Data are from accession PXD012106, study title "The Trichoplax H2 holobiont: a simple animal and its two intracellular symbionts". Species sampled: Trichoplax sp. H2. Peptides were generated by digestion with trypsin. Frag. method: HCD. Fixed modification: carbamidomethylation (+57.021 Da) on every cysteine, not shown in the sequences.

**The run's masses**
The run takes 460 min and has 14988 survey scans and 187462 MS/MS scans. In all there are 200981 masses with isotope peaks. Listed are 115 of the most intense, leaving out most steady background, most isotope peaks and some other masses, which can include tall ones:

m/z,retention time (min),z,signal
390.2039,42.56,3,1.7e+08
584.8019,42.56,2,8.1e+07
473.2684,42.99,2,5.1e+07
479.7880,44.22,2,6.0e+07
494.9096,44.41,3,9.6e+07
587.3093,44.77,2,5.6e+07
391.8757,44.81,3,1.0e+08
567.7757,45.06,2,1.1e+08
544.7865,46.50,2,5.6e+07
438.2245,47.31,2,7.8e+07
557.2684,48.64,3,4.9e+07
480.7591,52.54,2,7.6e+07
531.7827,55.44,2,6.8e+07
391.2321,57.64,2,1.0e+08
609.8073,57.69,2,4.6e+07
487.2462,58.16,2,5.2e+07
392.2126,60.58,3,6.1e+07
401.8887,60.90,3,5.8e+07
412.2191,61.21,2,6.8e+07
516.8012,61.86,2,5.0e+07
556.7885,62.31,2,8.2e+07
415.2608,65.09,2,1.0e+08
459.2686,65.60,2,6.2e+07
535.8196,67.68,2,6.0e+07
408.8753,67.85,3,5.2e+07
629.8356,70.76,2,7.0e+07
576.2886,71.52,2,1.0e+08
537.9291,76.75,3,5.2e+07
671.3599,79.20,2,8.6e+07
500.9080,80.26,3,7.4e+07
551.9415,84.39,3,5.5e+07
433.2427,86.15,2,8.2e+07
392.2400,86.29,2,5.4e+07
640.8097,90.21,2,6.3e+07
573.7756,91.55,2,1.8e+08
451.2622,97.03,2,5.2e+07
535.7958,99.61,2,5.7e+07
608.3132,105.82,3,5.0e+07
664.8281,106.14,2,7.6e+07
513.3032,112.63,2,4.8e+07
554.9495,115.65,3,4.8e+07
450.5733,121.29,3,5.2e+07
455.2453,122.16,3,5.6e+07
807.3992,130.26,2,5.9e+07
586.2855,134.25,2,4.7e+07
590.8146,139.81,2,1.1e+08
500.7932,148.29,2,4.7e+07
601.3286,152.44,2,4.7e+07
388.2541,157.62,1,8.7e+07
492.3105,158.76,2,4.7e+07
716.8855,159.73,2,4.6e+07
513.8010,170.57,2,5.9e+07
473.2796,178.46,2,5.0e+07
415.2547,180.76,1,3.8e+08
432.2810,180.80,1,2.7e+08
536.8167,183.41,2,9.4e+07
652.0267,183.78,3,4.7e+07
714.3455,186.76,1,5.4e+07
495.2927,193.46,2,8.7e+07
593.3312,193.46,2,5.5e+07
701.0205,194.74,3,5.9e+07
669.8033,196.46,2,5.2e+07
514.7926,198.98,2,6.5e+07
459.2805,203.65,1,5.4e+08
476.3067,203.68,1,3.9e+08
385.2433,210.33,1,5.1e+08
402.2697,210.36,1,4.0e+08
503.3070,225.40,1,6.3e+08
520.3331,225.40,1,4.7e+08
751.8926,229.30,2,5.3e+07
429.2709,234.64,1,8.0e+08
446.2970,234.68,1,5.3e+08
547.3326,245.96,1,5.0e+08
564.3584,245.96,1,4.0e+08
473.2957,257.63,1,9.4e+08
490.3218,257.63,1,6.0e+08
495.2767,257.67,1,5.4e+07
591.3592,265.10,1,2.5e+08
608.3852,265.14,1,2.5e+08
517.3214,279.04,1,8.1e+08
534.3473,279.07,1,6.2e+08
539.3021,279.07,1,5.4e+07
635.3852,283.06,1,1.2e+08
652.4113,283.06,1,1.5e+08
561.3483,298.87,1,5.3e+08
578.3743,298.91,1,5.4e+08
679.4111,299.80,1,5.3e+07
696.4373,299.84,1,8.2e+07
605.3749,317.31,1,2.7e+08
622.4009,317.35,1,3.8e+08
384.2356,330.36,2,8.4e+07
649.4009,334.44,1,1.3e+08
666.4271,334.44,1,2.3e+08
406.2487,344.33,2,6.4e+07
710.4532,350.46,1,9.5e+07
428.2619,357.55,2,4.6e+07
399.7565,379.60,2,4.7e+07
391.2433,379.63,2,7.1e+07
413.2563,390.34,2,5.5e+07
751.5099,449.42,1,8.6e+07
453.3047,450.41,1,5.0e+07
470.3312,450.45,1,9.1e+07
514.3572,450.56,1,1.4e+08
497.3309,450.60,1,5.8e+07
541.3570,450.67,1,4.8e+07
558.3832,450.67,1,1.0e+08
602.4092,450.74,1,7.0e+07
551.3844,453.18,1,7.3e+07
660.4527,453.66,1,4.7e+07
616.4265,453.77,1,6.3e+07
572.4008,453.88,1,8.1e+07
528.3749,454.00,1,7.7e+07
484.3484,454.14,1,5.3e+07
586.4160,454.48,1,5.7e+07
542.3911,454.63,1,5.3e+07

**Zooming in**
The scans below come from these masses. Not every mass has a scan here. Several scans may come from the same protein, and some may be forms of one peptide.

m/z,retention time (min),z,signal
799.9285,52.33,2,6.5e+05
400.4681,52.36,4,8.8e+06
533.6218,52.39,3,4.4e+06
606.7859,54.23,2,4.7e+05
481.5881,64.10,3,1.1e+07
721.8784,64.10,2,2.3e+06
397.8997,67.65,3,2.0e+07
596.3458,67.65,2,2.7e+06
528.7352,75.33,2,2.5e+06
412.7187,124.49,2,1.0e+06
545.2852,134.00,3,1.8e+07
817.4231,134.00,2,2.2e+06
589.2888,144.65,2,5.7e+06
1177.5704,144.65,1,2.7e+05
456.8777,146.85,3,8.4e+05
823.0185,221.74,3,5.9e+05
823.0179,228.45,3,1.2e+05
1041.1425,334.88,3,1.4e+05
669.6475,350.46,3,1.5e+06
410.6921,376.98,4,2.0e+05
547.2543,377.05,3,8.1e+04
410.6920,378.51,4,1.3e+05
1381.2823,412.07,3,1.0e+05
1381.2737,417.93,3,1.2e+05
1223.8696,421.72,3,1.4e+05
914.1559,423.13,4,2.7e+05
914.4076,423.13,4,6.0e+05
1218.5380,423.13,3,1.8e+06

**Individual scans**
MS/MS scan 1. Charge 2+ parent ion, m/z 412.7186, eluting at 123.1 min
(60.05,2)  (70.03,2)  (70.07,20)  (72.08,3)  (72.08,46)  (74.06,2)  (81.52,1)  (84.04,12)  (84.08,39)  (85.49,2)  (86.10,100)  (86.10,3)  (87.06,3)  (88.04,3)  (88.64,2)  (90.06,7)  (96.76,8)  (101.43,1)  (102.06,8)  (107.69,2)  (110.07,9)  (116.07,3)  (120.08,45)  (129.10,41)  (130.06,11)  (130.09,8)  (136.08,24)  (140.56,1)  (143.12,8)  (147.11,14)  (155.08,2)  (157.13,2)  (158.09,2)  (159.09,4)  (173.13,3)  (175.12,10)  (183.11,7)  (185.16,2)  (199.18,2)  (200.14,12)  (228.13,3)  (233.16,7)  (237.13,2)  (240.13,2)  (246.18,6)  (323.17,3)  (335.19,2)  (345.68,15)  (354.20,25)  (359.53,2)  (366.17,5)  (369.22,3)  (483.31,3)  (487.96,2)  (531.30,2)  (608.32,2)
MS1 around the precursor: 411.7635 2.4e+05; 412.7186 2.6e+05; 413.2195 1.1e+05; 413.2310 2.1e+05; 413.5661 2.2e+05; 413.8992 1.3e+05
Ions assigned: -
Potential peptides: unidentified

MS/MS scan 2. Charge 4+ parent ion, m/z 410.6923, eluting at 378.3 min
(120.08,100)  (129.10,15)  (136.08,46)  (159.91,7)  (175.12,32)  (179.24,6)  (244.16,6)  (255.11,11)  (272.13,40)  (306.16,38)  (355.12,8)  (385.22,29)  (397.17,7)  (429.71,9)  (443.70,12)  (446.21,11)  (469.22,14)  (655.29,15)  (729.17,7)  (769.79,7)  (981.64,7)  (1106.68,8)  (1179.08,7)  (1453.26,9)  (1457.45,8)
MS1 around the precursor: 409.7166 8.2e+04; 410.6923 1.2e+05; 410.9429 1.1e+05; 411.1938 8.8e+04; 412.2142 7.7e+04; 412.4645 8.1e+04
Ions assigned: F immonium (120.08); Y immonium (136.08); y1 (175.12); b2-NH3 (255.11); b2 (272.13); y2 (306.16); int. GCH (355.12); b3 (385.22); b7 2+ (443.70); y7 2+ (446.21); y3 (469.22); y5 (655.29)
Potential peptides: {"DRIFGCHVADYMR": "99%"}
Protein: Large ribosomal subunit protein uL18 (TRIADDRAFT_37180, B3RNF8, Trichoplax adhaerens)

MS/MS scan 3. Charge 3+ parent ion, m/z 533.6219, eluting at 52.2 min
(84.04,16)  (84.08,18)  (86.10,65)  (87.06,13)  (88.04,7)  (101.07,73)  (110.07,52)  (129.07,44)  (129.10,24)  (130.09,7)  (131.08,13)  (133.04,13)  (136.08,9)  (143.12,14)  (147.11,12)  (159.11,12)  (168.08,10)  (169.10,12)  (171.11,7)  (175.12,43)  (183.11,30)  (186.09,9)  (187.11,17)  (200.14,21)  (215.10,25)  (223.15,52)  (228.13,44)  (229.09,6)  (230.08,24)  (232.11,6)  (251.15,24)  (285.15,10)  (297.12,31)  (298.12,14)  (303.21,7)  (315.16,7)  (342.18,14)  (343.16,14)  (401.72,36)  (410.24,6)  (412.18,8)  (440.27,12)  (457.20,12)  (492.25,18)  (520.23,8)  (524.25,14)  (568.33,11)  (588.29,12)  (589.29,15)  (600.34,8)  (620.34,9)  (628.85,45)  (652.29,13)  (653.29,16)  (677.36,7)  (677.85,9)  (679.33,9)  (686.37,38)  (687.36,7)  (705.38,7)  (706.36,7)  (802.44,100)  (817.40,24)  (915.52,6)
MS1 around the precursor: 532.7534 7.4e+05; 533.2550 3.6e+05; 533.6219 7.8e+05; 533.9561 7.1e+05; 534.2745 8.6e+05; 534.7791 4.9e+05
Ions assigned: Q-NH3 immonium (84.04); K-NH3 immonium (84.08); L/I immonium (86.10); N immonium (87.06); D immonium (88.04); a2 (101.07); H immonium (110.07); b2 (129.07); int. AV-CO (143.12); int. AV (171.11); y1 (175.12); int. VD-CO (187.11); a3 (200.14); int. VD (215.10); b3 (228.13); int. DGG (230.08); int. GLN (285.15); y2 (303.21); a4 (315.16); int. GGLN (342.18); b4 (343.16); y6 2+ (401.72); y3 (440.27); b6 (457.20); y4 (568.33); y10 2+ (600.34); y11-NH3 2+ (620.34); y11 2+ (628.85); y12-H2O 2+ (677.36); y12-NH3 2+ (677.85); y12 2+ (686.37); y6 (802.44); y7 (915.52)
Potential peptides: {"GAVDGGLNIPHQHKR": "99%"}
Protein: Large ribosomal subunit protein uL18 (TRIADDRAFT_37180, B3RNF8, Trichoplax adhaerens)

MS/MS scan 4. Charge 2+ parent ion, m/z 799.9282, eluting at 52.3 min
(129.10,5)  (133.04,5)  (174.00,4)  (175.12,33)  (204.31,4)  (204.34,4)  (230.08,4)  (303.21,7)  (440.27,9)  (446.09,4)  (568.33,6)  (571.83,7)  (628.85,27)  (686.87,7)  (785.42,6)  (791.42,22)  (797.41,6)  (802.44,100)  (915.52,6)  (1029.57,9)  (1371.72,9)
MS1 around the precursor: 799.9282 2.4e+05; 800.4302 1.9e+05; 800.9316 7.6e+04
The same neutral mass as scan 3, at another charge and at about the same time. Shared peaks include that scan's y1, y2, y3, y4, y6, y7 and y11 2+.
Ions assigned: y1 (175.12); int. DGG (230.08); y2 (303.21); y3 (440.27); y4 (568.33); y9 2+ (571.83); y11 2+ (628.85); y6-NH3 (785.42); parent-NH3 2+ (791.42); b9 (797.41); y6 (802.44); y7 (915.52); y8 (1029.57); y12 (1371.72)
Potential peptides: {"GAVDGGLNIPHQHKR": "99%"}
Protein: Large ribosomal subunit protein uL18 (TRIADDRAFT_37180, B3RNF8, Trichoplax adhaerens)

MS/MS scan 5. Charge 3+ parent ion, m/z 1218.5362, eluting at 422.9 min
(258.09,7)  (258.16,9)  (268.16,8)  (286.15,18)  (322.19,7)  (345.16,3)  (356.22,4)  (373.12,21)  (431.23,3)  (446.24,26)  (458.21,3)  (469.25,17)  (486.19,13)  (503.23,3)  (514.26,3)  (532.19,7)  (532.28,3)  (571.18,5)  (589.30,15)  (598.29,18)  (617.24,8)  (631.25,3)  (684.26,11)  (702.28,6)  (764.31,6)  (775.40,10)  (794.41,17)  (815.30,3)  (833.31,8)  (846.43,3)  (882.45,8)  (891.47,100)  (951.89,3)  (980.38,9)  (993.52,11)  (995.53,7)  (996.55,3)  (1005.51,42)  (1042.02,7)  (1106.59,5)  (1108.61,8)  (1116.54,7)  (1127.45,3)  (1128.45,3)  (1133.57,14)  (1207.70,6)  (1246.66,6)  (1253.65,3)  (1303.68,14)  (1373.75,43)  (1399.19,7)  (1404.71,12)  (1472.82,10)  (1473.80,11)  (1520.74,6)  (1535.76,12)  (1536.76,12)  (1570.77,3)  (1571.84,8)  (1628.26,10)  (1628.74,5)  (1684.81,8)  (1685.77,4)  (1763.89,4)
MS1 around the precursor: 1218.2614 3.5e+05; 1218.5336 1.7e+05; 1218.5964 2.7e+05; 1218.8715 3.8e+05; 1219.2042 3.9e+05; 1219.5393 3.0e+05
Ions assigned: int. PC (258.09); y2 (322.19); int. PCD (373.12); y7 2+ (446.24); y3 (469.25); b5-H2O (571.18); y4 (598.29); int. PCDLM (617.24); b6-H2O (684.26); b6 (702.28); int. PCDLMF (764.31); y6 (794.41); b7-H2O (815.30); b7 (833.31); y7 (891.47); b8 (980.38); y8 (1005.51); y9-NH3 (1116.54); b9 (1127.45); b9 M+1 (1128.45); y9 (1133.57); y10 (1246.66); y11 (1303.68); y12 (1404.71); y13 (1535.76); y13 M+1 (1536.76)
Potential peptides: {"SEPCDLMFFGSDDNFENIMTGLQNPPVEFFR": "99%"}
Protein: SCP2 domain-containing protein (TRIADDRAFT_59382, B3S4X5, Trichoplax adhaerens)

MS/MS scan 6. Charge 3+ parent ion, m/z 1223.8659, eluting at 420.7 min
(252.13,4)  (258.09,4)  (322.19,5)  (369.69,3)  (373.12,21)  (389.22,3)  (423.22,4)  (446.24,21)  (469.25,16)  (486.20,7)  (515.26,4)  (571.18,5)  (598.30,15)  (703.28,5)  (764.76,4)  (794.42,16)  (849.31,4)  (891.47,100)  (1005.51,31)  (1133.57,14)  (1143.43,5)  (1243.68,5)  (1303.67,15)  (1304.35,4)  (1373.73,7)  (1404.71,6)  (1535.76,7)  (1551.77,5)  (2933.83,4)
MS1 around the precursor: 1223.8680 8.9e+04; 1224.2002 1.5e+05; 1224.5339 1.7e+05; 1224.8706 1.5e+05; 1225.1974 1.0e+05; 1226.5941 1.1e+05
Compared with scan 5, the neutral mass is about 15.99 Da heavier. Shared peaks include that scan's y6, y7, y7 2+, y8, y9, y11, y12 and y13. Moved by the same mass: scan 5's b7 to 849.31, b9 to 1143.43.
Ions assigned: int. PC (258.09); y2 (322.19); int. PCD (373.12); int. PPVE (423.22); y7 2+ (446.24); y3 (469.25); int. PCDL (486.20); b5-H2O (571.18); y4 (598.30); y6 (794.42); b7 (849.31); y7 (891.47); y8 (1005.51); y9 (1133.57); b9 (1143.43); y11 (1303.67); y12 (1404.71); y13 (1535.76)
Potential peptides: {"SEPCDLM(+15.99)FFGSDDNFENIMTGLQNPPVEFFR": "90%"}
Protein: SCP2 domain-containing protein (TRIADDRAFT_59382, B3S4X5, Trichoplax adhaerens)

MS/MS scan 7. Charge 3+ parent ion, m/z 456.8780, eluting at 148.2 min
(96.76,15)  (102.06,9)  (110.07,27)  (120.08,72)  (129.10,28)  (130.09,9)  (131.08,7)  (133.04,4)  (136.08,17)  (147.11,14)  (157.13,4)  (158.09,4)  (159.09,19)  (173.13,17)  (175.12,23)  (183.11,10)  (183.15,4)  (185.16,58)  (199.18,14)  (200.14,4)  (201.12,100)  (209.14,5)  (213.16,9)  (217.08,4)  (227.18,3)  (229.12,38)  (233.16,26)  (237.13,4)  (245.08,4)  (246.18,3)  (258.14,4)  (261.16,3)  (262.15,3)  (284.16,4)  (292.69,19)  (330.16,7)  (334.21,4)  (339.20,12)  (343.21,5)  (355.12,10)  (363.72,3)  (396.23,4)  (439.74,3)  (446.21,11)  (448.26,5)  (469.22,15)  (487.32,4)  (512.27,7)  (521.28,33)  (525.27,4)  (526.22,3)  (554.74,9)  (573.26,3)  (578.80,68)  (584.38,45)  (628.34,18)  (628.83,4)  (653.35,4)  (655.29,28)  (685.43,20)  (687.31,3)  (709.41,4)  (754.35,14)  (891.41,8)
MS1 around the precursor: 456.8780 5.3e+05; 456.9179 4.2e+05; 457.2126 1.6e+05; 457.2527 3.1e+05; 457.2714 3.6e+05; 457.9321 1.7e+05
Compared with scan 2, the neutral mass is about 271.13 Da lighter. The peaks in common include scan 2's y1, y3, y5 and y7 2+.
Ions assigned: H immonium (110.07); F immonium (120.08); C(cam) immonium (133.04); Y immonium (136.08); y1-NH3 (158.09); y1 (175.12); a2 (233.16); b2 (261.16); int. GCH (355.12); y7 2+ (446.21); y3 (469.22); y8 2+ (526.22); y9 2+ (554.74); y5 (655.29); y6 (754.35); y7 (891.41)
Potential peptides: {"IFGCHVADYMR": "99%"}
Protein: Large ribosomal subunit protein uL18 (TRIADDRAFT_37180, B3RNF8, Trichoplax adhaerens)

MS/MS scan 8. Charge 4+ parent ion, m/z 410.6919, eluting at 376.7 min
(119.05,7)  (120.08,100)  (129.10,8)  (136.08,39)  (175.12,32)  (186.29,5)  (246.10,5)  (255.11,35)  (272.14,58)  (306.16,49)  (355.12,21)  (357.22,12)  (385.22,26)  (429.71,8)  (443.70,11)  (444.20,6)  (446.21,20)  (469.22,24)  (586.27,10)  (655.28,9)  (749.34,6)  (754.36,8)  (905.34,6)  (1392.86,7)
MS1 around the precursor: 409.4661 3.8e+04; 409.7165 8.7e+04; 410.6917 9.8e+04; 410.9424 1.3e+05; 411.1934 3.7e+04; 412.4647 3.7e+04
The same precursor as scan 2, but 2 min earlier. The peaks in common include scan 2's b2, b3, b7 2+, y1, y2, y3, y5 and y7 2+.
Ions assigned: F immonium (120.08); Y immonium (136.08); y1 (175.12); b2-NH3 (255.11); b2 (272.14); y2 (306.16); int. GCH (355.12); a3 (357.22); b3 (385.22); b7 2+ (443.70); y7 2+ (446.21); y3 (469.22); b10 2+ (586.27); y5 (655.28); b6 (749.34); y6 (754.36)
Potential peptides: {"DRIFGCHVADYMR": "99%"}
Protein: Large ribosomal subunit protein uL18 (TRIADDRAFT_37180, B3RNF8, Trichoplax adhaerens)

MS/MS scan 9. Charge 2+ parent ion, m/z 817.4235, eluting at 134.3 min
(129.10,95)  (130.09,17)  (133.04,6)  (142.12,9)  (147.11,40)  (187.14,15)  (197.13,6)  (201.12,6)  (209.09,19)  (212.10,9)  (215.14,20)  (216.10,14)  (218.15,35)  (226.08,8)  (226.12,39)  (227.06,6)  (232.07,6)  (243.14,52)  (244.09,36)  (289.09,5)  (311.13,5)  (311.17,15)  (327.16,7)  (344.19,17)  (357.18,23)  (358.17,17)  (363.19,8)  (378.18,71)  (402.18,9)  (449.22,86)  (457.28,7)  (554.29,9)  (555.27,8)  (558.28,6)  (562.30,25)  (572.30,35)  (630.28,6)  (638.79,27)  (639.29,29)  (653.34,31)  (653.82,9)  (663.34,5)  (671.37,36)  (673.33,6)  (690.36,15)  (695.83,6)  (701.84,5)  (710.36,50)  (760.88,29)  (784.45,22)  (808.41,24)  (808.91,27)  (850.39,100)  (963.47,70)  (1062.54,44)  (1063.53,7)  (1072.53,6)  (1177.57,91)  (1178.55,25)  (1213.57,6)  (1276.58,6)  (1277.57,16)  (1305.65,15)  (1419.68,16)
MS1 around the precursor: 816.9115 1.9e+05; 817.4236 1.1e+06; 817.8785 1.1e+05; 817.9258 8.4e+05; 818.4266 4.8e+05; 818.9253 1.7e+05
Ions assigned: y1-H2O (129.10); y1-NH3 (130.09); C(cam) immonium (133.04); y1 (147.11); a2 (187.14); b2-H2O (197.13); y2-NH3 (201.12); b2 (215.14); int. TN (216.10); y2 (218.15); int. AC (232.07); int. NK (243.14); int. CQ (289.09); b3-H2O (311.17); int. TNK (344.19); y3 (378.18); int. ICQ (402.18); y4 (449.22); b4 (457.28); b5-H2O (554.29); b5-NH3 (555.27); y5 (562.30); b5 (572.30); y11 2+ (653.34); b6 (671.37); y6-NH3 (673.33); y6 (690.36); y12-NH3 2+ (701.84); y12 2+ (710.36); y13 2+ (760.88); b7 (784.45); parent-H2O 2+ (808.41); parent-NH3 2+ (808.91); y7 (850.39); y8 (963.47); y9 (1062.54); b9 (1072.53); y10 (1177.57); y11 (1305.65)
Potential peptides: {"LTNKDVICQIACAK": "99%"}
Protein: Large ribosomal subunit protein uL18 (TRIADDRAFT_37180, B3RNF8, Trichoplax adhaerens)

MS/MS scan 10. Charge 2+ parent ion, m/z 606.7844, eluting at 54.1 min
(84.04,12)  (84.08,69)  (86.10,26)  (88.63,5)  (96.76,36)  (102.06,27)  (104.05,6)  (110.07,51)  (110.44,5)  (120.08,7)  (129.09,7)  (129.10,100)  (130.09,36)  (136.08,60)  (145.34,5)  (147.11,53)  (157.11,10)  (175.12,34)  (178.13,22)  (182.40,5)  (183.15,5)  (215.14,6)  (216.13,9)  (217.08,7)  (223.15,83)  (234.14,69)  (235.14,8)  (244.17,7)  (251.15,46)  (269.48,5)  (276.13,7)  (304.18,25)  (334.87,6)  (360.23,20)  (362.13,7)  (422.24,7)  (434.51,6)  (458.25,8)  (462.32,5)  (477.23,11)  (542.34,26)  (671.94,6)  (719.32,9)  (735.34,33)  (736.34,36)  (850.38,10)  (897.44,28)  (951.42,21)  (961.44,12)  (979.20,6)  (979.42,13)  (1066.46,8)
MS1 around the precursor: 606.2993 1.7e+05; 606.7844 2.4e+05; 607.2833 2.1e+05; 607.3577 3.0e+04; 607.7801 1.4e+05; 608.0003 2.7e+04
Ions assigned: E-H2O immonium (84.04); K-NH3 immonium (84.08); E immonium (102.06); F immonium (120.08); y1-H2O (129.10); y1-NH3 (130.09); Y immonium (136.08); y1 (147.11); y2-H2O (216.13); y2 (234.14); b2 (304.18); b4 (458.25); y4 (477.23); b6-NH3 (719.32); b6 (736.34); b7 (850.38); a8 (951.42); b8 (979.42); b9 (1066.46)
Potential peptides: {"RFPGYDNESK": "99%"}
Protein: Large ribosomal subunit protein uL18 (TRIADDRAFT_37180, B3RNF8, Trichoplax adhaerens)

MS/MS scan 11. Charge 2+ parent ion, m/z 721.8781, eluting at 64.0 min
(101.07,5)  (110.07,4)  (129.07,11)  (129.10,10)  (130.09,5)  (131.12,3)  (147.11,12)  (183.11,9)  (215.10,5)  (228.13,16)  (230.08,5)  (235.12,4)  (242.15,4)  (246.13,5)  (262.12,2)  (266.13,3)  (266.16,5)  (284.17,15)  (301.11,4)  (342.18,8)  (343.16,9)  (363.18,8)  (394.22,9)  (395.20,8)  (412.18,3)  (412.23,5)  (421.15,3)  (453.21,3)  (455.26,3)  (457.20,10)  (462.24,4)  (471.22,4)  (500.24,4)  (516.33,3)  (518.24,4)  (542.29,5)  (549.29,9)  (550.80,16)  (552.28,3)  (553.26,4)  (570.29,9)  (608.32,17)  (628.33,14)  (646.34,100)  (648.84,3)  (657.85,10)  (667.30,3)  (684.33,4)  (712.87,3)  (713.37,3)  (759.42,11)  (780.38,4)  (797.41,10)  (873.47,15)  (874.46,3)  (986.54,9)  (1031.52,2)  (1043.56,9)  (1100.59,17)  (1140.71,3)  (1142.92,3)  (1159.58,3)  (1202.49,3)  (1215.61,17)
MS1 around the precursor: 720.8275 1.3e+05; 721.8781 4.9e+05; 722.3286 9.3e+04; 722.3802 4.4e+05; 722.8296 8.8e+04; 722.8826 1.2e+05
Against scan 4, the neutral mass is about 156.10 Da lighter. Recurring here: scan 4's b9. Shifted by that mass: that scan's y2 to 147.11 (y1 here), y3 to 284.17 (y2 here), y4 to 412.23 (y3 here), y6 to 646.34 (y5 here), y7 to 759.42 (y6 here).
Ions assigned: a2 (101.07); H immonium (110.07); b2 (129.07); y1-H2O (129.10); y1-NH3 (130.09); y1 (147.11); int. VD (215.10); b3 (228.13); int. DGG (230.08); int. PH (235.12); int. HQ (266.13); y2-H2O (266.16); y2 (284.17); int. GGLN (342.18); b4 (343.16); int. PHQ (363.18); y3-H2O (394.22); y3-NH3 (395.20); y3 (412.23); b6 (457.20); int. PHQH (500.24); y10-NH3 2+ (542.29); y4 (549.29); y10 2+ (550.80); b7-H2O (552.28); b7 (570.29); y11 2+ (608.32); y5 (646.34); y12 2+ (657.85); b8-NH3 (667.30); b8 (684.33); parent-H2O 2+ (712.87); parent-NH3 2+ (713.37); y6 (759.42); b9-NH3 (780.38); b9 (797.41); y7 (873.47); y8 (986.54); b11 (1031.52); y9 (1043.56); y10 (1100.59); b12 (1159.58); y11 (1215.61)
Potential peptides: {"GAVDGGLNIPHQHK": "99%"}
Protein: Large ribosomal subunit protein uL18 (TRIADDRAFT_37180, B3RNF8, Trichoplax adhaerens)

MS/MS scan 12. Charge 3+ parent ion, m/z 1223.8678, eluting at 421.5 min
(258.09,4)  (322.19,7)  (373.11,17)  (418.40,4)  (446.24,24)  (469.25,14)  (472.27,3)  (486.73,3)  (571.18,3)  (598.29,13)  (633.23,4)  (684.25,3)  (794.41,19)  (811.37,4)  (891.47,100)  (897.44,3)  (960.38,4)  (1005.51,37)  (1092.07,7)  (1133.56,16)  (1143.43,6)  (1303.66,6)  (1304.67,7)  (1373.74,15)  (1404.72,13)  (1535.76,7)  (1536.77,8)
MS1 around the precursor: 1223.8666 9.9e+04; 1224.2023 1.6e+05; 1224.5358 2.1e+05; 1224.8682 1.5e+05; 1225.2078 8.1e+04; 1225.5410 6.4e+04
The same precursor as scan 6. Shared peaks include scan 6's y6, y7, y7 2+, y8, y9, y11, y12 and y13.
Ions assigned: int. PC (258.09); y2 (322.19); int. PCD (373.11); y7 2+ (446.24); y3 (469.25); b5-H2O (571.18); y4 (598.29); int. PCDLM(+15.99) (633.23); b6-H2O (684.25); y6 (794.41); y7 (891.47); y8 (1005.51); y9 (1133.56); b9 (1143.43); y11 (1303.66); y11 M+1 (1304.67); y12 (1404.72); y13 (1535.76); y13 M+1 (1536.77)
Potential peptides: {"SEPCDLM(+15.99)FFGSDDNFENIMTGLQNPPVEFFR": "90%"}
Protein: SCP2 domain-containing protein (TRIADDRAFT_59382, B3S4X5, Trichoplax adhaerens)

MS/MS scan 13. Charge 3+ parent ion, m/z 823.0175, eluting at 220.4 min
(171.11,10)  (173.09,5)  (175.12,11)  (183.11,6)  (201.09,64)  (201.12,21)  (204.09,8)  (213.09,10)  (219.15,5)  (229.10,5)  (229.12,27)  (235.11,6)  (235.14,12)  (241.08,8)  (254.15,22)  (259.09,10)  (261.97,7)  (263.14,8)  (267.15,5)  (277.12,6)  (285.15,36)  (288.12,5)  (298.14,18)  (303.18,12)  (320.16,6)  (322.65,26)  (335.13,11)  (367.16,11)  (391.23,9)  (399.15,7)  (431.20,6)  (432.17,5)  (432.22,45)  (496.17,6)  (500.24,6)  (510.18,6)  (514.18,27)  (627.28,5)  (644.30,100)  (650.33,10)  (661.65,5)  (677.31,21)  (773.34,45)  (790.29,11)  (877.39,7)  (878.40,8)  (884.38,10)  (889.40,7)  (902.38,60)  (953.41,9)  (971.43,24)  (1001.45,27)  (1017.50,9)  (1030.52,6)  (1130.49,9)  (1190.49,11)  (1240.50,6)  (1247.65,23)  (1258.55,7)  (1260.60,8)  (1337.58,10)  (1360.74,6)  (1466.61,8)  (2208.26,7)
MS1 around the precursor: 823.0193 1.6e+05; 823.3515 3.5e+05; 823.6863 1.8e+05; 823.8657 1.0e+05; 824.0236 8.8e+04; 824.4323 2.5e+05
Ions assigned: y1 (175.12); int. VE-CO (201.12); int. PD (213.09); int. VE (229.12); a2 (235.14); int. EE-H2O (241.08); int. EE (259.09); b2 (263.14); int. FE (277.12); y3 (303.18); b3 (320.16); y6 2+ (322.65); int. EPDG (399.15); y4 (432.22); int. PDGED (514.18); y6-NH3 (627.28); y6 (644.30); b6 (677.31); y7 (773.34); y8-H2O (884.38); b8 (889.40); y8 (902.38); y9 (1001.45); y10 (1130.49); b11 (1190.49); b12 (1337.58); b13 (1466.61)
Potential peptides: {"YVGVEEPDGEDFEVEEPDEGAR": "99%"}
Protein: Large ribosomal subunit protein uL18 (TRIADDRAFT_37180, B3RNF8, Trichoplax adhaerens)

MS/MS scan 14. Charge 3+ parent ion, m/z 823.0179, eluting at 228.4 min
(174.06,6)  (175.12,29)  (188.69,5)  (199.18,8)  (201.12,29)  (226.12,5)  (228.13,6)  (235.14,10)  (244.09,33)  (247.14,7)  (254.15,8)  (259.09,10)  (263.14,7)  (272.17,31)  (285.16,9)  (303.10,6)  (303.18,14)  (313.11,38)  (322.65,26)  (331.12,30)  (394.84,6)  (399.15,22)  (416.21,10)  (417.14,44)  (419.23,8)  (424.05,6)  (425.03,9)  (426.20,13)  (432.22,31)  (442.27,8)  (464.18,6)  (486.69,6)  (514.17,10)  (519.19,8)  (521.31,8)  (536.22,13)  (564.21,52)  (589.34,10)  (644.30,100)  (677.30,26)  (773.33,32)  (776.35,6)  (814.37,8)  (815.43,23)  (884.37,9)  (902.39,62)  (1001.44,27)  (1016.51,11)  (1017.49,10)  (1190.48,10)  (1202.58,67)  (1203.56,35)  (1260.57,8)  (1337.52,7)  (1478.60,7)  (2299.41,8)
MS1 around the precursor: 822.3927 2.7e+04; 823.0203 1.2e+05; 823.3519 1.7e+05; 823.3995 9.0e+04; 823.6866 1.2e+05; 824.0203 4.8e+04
Same precursor as scan 13, but 8 min later. Shared peaks include that scan's y1, y3, y4, y6, y6 2+, y7, y8 and y9.
Ions assigned: y1 (175.12); a2 (235.14); b2 (263.14); y3 (303.18); y6 2+ (322.65); int. EPDG (399.15); b4 (419.23); y4 (432.22); int. PDGED (514.17); y6 (644.30); b6 (677.30); y7 (773.33); y8-H2O (884.37); y8 (902.39); y9 (1001.44); b11 (1190.48)
Potential peptides: {"YVGVEEPDGEDFEVEEPDEGAR": "99%"}
Protein: Large ribosomal subunit protein uL18 (TRIADDRAFT_37180, B3RNF8, Trichoplax adhaerens)

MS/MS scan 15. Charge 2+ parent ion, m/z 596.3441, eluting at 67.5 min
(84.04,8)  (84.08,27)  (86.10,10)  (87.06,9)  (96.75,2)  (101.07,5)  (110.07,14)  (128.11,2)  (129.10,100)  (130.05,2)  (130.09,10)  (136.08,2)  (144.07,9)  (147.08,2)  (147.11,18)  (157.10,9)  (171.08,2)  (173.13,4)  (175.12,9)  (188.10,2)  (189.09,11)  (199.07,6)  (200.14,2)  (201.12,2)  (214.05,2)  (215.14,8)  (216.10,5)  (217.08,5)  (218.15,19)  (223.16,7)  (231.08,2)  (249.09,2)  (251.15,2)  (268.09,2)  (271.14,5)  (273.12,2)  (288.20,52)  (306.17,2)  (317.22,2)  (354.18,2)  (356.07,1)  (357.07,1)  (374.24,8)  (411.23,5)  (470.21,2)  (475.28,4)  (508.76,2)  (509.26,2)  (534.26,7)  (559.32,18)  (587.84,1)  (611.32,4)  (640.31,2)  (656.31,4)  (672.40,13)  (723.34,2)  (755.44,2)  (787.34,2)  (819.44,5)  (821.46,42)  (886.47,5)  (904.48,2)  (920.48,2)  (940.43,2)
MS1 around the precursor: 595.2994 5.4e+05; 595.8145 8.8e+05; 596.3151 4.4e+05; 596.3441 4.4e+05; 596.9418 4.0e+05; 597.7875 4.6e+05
Ions assigned: E-H2O immonium (84.04); K-NH3 immonium (84.08); L/I immonium (86.10); H immonium (110.07); y1 (175.12); a2 (215.14); y2 (288.20); y5 2+ (306.17); y7 2+ (411.23); y8 2+ (475.28); int. PLHAD (534.26); parent-NH3 2+ (587.84); y5 (611.32); y7 (821.46); b8-H2O (886.47); b8 (904.48)
Potential peptides: {"ELKPLHADIR": "90%"}
Protein: SCP2 domain-containing protein (TRIADDRAFT_59382, B3S4X5, Trichoplax adhaerens)
Further peaks fit a co-eluting peptide: VGNTM(+15.99)IGQGVAK (2+, m/z 595.81): y1 (147.11); b2 (157.10); y2 (218.15); b3 (271.14); y3 (317.22); y4 (374.24); y6 (559.32); y7 (672.40); y8 (819.44); y9 (920.48)

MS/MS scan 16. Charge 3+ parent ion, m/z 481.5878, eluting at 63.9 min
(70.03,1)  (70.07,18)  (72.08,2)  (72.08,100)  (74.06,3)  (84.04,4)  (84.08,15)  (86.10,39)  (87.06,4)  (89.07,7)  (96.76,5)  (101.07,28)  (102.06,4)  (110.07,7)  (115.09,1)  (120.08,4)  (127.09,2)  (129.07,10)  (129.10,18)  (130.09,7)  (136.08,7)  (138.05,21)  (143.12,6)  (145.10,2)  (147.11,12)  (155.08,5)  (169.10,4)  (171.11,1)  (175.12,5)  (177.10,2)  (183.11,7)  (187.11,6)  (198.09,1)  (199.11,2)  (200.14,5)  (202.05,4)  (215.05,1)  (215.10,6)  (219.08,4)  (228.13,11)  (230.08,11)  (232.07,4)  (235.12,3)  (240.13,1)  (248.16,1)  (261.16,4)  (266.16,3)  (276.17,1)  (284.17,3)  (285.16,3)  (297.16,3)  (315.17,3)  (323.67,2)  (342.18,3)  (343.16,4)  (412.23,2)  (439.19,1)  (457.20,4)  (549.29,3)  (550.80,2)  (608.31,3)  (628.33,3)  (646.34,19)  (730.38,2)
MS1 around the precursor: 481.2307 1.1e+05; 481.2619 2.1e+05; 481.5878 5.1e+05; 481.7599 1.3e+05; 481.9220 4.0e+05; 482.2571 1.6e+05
The same neutral mass as scan 11, at another charge and at about the same time. Recurring here: scan 11's b6, y1, y2, y3, y4, y5, y10 2+ and y11 2+.
Ions assigned: P immonium (70.07); V immonium (72.08); y1 2+ (74.06); Q-NH3 immonium (84.04); K-NH3 immonium (84.08); L/I immonium (86.10); N immonium (87.06); a2 (101.07); H immonium (110.07); b2 (129.07); y1-H2O (129.10); y1-NH3 (130.09); int. AV-CO (143.12); y1 (147.11); int. AV (171.11); int. VD-CO (187.11); a3 (200.14); int. VD (215.10); b3 (228.13); int. DGG (230.08); int. PH (235.12); y2-H2O (266.16); y2 (284.17); int. GLN (285.16); a4 (315.17); y5 2+ (323.67); int. GGLN (342.18); b4 (343.16); y3 (412.23); b6-H2O (439.19); b6 (457.20); y4 (549.29); y10 2+ (550.80); y11 2+ (608.31); y5 (646.34)
Potential peptides: {"GAVDGGLNIPHQHK": "99%"}
Protein: Large ribosomal subunit protein uL18 (TRIADDRAFT_37180, B3RNF8, Trichoplax adhaerens)

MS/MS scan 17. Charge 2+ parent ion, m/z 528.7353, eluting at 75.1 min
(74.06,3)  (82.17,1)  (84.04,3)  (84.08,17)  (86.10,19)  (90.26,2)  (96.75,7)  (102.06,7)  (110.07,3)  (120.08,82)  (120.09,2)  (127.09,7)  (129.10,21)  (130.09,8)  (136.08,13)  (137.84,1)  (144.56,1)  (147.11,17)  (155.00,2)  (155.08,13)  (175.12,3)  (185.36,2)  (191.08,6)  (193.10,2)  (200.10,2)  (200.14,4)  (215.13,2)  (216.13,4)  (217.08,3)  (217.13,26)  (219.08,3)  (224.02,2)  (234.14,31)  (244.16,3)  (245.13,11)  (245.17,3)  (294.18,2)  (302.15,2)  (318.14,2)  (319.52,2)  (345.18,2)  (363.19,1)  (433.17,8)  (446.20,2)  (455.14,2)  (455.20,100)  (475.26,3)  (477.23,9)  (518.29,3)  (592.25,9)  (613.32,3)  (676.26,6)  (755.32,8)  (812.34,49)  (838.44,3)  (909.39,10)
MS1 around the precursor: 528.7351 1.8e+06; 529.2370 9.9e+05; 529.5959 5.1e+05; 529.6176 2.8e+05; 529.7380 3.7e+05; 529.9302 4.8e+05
Compared with scan 10, the neutral mass is about 156.10 Da lighter. Recurring here: scan 10's y1, y2 and y4. Moved by the same mass: that scan's b4 to 302.15 (b3 here).
Ions assigned: E-H2O immonium (84.04); K-NH3 immonium (84.08); E immonium (102.06); F immonium (120.08); int. PG-CO (127.09); y1-H2O (129.10); y1-NH3 (130.09); Y immonium (136.08); y1 (147.11); int. PG (155.08); y2-H2O (216.13); int. ES (217.08); a2 (217.13); y2 (234.14); b2 (245.13); b3 (302.15); int. PGY (318.14); y3-H2O (345.18); y3 (363.19); int. PGYD (433.17); y8 2+ (455.20); y4 (477.23); y5 (592.25); int. PGYDNE (676.26); y6 (755.32); y7 (812.34); y8 (909.39)
Potential peptides: {"FPGYDNESK": "99%"}
Protein: Large ribosomal subunit protein uL18 (TRIADDRAFT_37180, B3RNF8, Trichoplax adhaerens)

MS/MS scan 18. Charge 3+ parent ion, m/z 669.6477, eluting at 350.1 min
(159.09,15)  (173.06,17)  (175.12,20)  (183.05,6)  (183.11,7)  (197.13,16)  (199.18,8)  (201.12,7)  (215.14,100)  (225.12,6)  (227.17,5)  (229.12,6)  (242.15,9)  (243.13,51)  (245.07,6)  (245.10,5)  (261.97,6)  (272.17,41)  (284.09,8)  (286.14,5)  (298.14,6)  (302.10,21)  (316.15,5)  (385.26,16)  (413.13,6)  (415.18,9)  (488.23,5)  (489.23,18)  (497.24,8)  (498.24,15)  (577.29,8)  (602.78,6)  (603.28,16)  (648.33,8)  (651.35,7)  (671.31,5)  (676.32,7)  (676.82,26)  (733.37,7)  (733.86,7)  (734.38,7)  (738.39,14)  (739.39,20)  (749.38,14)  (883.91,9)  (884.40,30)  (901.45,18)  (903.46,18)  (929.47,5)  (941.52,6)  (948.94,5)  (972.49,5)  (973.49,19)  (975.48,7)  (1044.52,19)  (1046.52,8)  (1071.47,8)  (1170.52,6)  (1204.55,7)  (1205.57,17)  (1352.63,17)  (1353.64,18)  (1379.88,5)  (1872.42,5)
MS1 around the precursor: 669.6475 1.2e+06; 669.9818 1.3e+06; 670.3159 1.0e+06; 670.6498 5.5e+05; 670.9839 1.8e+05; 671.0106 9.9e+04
Ions assigned: y1 (175.12); a2 (215.14); b2-H2O (225.12); b2 (243.13); y2 (272.17); int. EGD-H2O (284.09); int. EGD (302.10); y3 (385.26); b4 (415.18); y5 (651.35); y6 (738.39); y7 (901.45); y8 (972.49)
Potential peptides: {"LEGDEIFCAAYSHELPR": "99%"}
Protein: Large ribosomal subunit protein uL18 (TRIADDRAFT_37180, B3RNF8, Trichoplax adhaerens)

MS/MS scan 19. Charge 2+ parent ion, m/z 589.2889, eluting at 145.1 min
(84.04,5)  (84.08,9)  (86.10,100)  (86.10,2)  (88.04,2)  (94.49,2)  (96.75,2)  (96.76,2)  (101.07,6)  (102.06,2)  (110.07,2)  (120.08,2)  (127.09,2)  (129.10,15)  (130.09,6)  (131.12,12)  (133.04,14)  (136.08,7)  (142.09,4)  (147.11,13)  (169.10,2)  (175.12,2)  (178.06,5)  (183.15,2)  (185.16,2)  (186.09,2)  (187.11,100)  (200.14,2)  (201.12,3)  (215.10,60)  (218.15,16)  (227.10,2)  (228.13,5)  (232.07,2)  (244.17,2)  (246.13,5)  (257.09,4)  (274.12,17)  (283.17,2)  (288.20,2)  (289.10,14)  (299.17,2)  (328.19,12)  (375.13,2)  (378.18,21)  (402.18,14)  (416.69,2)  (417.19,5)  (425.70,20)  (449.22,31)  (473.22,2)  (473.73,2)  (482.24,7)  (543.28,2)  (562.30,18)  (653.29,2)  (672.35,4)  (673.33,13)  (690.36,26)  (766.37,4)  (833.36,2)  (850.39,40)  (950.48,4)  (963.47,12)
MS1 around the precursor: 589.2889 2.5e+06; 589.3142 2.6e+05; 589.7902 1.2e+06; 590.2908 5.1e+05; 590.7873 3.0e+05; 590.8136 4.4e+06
Against scan 9, this peptide measures about 456.27 Da lighter. Recurring here: that scan's y1, y2, y3, y4, y5, y6, y7 and y8. Moved by the same mass: scan 9's b6 to 215.10 (b2 here).
Ions assigned: Q-NH3 immonium (84.04); K-NH3 immonium (84.08); L/I immonium (86.10); a1 (88.04); Q immonium (101.07); y1-H2O (129.10); y1-NH3 (130.09); C(cam) immonium (133.04); y1 (147.11); a2 (187.11); y2-H2O (200.14); y2-NH3 (201.12); b2 (215.10); y2 (218.15); int. AC (232.07); int. IC-CO (246.13); int. IC (274.12); int. CQ (289.10); b3 (328.19); y3 (378.18); int. ICQ (402.18); y7-NH3 2+ (417.19); y7 2+ (425.70); y4 (449.22); int. CQIA (473.22); y8-NH3 2+ (473.73); y8 2+ (482.24); y5 (562.30); y6-NH3 (673.33); y6 (690.36); y7-NH3 (833.36); y7 (850.39); y8 (963.47)
Potential peptides: {"DVICQIACAK": "99%"}
Protein: Large ribosomal subunit protein uL18 (TRIADDRAFT_37180, B3RNF8, Trichoplax adhaerens)

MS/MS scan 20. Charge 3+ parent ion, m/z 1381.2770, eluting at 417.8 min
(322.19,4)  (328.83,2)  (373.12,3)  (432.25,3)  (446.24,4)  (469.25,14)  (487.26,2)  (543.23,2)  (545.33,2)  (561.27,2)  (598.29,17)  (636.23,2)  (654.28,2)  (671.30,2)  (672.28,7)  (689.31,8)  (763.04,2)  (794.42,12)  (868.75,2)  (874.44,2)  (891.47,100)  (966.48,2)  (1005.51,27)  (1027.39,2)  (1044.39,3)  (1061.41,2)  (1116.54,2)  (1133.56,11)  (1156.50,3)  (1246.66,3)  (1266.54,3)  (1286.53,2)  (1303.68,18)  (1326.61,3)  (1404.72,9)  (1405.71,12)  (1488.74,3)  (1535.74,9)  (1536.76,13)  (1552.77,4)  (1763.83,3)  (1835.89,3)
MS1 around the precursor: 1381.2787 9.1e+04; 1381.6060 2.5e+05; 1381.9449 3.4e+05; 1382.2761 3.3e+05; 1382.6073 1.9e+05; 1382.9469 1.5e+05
Relative to scan 12, the neutral mass is about 472.23 Da heavier. The peaks in common include scan 12's y6, y7, y7 2+, y8, y9, y11, y12 and y13.
Ions assigned: y2 (322.19); int. PCD (373.12); y7 2+ (446.24); y3 (469.25); b5-NH3 (543.23); y4 (598.29); b6-H2O (671.30); b6-NH3 (672.28); b6 (689.31); y6 (794.42); y7-NH3 (874.44); y7 (891.47); y8 (1005.51); b9-NH3 (1044.39); b9 (1061.41); y9-NH3 (1116.54); y9 (1133.56); b10-H2O (1156.50); y10 (1246.66); y11 (1303.68); y12 (1404.72); y12 M+1 (1405.71); y13 (1535.74)
Potential peptides: {"QTDKSEPCDLM(+15.99)FFGSDDNFENIMTGLQNPPVEFFR": "85%", "QTDKSEPCDLMFFGSDDNFENIM(+15.99)TGLQNPPVEFFR": "5%"}
Positional isomers that this scan does not fully resolve.
Protein: SCP2 domain-containing protein (TRIADDRAFT_59382, B3S4X5, Trichoplax adhaerens)

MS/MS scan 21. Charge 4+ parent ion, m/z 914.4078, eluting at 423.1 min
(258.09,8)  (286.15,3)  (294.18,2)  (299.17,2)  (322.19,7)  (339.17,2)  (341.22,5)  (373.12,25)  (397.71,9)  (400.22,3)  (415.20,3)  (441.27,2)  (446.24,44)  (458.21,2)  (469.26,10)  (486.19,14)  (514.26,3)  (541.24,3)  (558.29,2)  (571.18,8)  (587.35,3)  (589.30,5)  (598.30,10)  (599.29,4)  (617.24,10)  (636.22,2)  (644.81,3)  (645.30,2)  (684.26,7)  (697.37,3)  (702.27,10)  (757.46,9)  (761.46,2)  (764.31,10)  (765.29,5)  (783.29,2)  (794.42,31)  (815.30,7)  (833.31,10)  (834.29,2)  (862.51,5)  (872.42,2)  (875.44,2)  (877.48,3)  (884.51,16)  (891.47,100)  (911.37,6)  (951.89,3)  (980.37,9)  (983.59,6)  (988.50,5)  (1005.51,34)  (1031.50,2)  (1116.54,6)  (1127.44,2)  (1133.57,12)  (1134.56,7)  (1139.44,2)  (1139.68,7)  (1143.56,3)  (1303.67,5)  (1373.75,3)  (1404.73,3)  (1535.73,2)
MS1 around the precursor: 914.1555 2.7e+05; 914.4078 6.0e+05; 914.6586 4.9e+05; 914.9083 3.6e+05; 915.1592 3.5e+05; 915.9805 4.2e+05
Ions assigned: int. PC (258.09); int. PPV (294.18); int. GLQ (299.17); y2 (322.19); int. PCD (373.12); y6 2+ (397.71); int. TGLQ (400.22); y7 2+ (446.24); y3 (469.26); y9-H2O 2+ (558.29); b5-H2O (571.18); y4 (598.30); int. PCDLM (617.24); b6-H2O (684.26); y5 (697.37); b6 (702.27); int. PCDLMF (764.31); y6 (794.42); b7-H2O (815.30); b7 (833.31); y7 (891.47); y8-NH3 (988.50); y8 (1005.51); y9-NH3 (1116.54); b9 (1127.44); y9 (1133.57); y11 (1303.67); y12 (1404.73)
Potential peptides: {"SEPCDLMFFGSDDNFENIMTGLQNPPVEFFR selected as M+1": "85%"}
Protein: SCP2 domain-containing protein (TRIADDRAFT_59382, B3S4X5, Trichoplax adhaerens)

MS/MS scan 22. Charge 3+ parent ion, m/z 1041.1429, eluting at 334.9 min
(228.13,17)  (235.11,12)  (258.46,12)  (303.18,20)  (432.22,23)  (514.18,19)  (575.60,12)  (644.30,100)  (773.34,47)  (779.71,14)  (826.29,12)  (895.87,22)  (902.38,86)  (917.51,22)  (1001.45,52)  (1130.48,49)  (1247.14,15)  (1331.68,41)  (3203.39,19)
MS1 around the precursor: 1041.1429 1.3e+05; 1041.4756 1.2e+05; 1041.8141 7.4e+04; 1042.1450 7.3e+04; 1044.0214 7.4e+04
Compared with scan 14, the neutral mass is about 654.37 Da heavier. Recurring here: that scan's y3, y4, y6, y7, y8 and y9. Moved by the same mass: scan 14's b2 to 917.51 (b8 here), b6 to 1331.68 (b12 here).
Ions assigned: b2 (228.13); y3 (303.18); y4 (432.22); int. PDGED (514.18); y6 (644.30); y7 (773.34); y16 2+ (895.87); y8 (902.38); b8 (917.51); y9 (1001.45); b12 (1331.68)
Potential peptides: {"LNLADKYVGVEEPDGEDFEVEEPDEGAR": "90%"}
Protein: Large ribosomal subunit protein uL18 (TRIADDRAFT_37180, B3RNF8, Trichoplax adhaerens)

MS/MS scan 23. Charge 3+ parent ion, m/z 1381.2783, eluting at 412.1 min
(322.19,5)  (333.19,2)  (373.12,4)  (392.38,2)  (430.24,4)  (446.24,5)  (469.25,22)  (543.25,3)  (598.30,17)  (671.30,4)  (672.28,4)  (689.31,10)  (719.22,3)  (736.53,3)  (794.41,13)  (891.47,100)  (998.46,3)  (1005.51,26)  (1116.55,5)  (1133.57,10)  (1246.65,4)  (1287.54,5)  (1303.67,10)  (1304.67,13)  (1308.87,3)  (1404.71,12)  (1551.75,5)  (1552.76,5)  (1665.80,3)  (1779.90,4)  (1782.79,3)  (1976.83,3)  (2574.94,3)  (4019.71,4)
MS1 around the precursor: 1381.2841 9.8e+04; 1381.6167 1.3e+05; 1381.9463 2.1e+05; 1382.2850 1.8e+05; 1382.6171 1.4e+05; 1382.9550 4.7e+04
Same precursor as scan 20, but 6 min earlier. A modification may sit on another residue here, which would move the fragments between the two sites. Shared peaks include scan 20's y6, y7, y7 2+, y8, y9, y10, y11 and y12.
Ions assigned: y2 (322.19); int. PCD (373.12); y7 2+ (446.24); y3 (469.25); y4 (598.30); b6-H2O (671.30); b6-NH3 (672.28); b6 (689.31); y6 (794.41); y7 (891.47); y8 (1005.51); y9-NH3 (1116.55); y9 (1133.57); y10 (1246.65); b11-H2O (1287.54); y11 (1303.67); y11 M+1 (1304.67); y12 (1404.71); y13 (1551.75); y13 M+1 (1552.76); y30-H2O 2+ (1782.79)
Potential peptides: {"QTDKSEPCDLMFFGSDDNFENIM(+15.99)TGLQNPPVEFFR": "85%"}
Protein: SCP2 domain-containing protein (TRIADDRAFT_59382, B3S4X5, Trichoplax adhaerens)

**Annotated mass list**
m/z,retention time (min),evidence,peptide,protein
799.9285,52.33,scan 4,GAVDGGLNIPHQHKR,Large ribosomal subunit protein uL18 (B3RNF8)
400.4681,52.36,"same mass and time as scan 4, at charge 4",GAVDGGLNIPHQHKR,Large ribosomal subunit protein uL18 (B3RNF8)
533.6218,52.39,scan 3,GAVDGGLNIPHQHKR,Large ribosomal subunit protein uL18 (B3RNF8)
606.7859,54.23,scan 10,RFPGYDNESK,Large ribosomal subunit protein uL18 (B3RNF8)
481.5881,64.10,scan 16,GAVDGGLNIPHQHK,Large ribosomal subunit protein uL18 (B3RNF8)
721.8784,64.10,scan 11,GAVDGGLNIPHQHK,Large ribosomal subunit protein uL18 (B3RNF8)
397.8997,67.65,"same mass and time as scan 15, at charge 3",ELKPLHADIR,SCP2 domain-containing protein (B3S4X5)
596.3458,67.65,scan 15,ELKPLHADIR,SCP2 domain-containing protein (B3S4X5)
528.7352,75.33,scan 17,FPGYDNESK,Large ribosomal subunit protein uL18 (B3RNF8)
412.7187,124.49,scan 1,unlabelled,-
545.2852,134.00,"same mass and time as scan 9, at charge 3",LTNKDVICQIACAK,Large ribosomal subunit protein uL18 (B3RNF8)
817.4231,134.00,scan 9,LTNKDVICQIACAK,Large ribosomal subunit protein uL18 (B3RNF8)
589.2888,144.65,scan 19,DVICQIACAK,Large ribosomal subunit protein uL18 (B3RNF8)
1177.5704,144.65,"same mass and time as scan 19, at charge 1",DVICQIACAK,Large ribosomal subunit protein uL18 (B3RNF8)
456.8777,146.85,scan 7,IFGCHVADYMR,Large ribosomal subunit protein uL18 (B3RNF8)
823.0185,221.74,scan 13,YVGVEEPDGEDFEVEEPDEGAR,Large ribosomal subunit protein uL18 (B3RNF8)
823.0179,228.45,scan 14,YVGVEEPDGEDFEVEEPDEGAR,Large ribosomal subunit protein uL18 (B3RNF8)
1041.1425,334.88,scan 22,LNLADKYVGVEEPDGEDFEVEEPDEGAR,Large ribosomal subunit protein uL18 (B3RNF8)
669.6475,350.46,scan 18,LEGDEIFCAAYSHELPR,Large ribosomal subunit protein uL18 (B3RNF8)
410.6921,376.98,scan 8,DRIFGCHVADYMR,Large ribosomal subunit protein uL18 (B3RNF8)
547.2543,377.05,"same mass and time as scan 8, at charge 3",DRIFGCHVADYMR,Large ribosomal subunit protein uL18 (B3RNF8)
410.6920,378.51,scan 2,DRIFGCHVADYMR,Large ribosomal subunit protein uL18 (B3RNF8)
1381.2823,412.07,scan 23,QTDKSEPCDLMFFGSDDNFENIM(+15.99)TGLQNPPVEFFR,SCP2 domain-containing protein (B3S4X5)
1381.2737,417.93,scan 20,QTDKSEPCDLM(+15.99)FFGSDDNFENIMTGLQNPPVEFFR (site uncertain),SCP2 domain-containing protein (B3S4X5)
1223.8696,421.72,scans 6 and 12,SEPCDLM(+15.99)FFGSDDNFENIMTGLQNPPVEFFR,SCP2 domain-containing protein (B3S4X5)
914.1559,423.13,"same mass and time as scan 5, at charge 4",SEPCDLMFFGSDDNFENIMTGLQNPPVEFFR,SCP2 domain-containing protein (B3S4X5)
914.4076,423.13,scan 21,SEPCDLMFFGSDDNFENIMTGLQNPPVEFFR selected as M+1,SCP2 domain-containing protein (B3S4X5)
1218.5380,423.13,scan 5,SEPCDLMFFGSDDNFENIMTGLQNPPVEFFR,SCP2 domain-containing protein (B3S4X5)

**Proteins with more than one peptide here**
- Scans 2, 3, 4, 7, 8, 9, 10, 11, 13, 14, 16, 17, 18, 19 and 22: 11 peptides of Large ribosomal subunit protein uL18 (TRIADDRAFT_37180, B3RNF8, Trichoplax adhaerens). These scans cover residues 55-85, 113-140, 165-188 and 197-209 of its 297 residues.
- Scans 5, 6, 12, 15, 20, 21 and 23: 3 peptides of SCP2 domain-containing protein (TRIADDRAFT_59382, B3S4X5, Trichoplax adhaerens). These scans cover residues 81-115 and 132-141 of its 144 residues.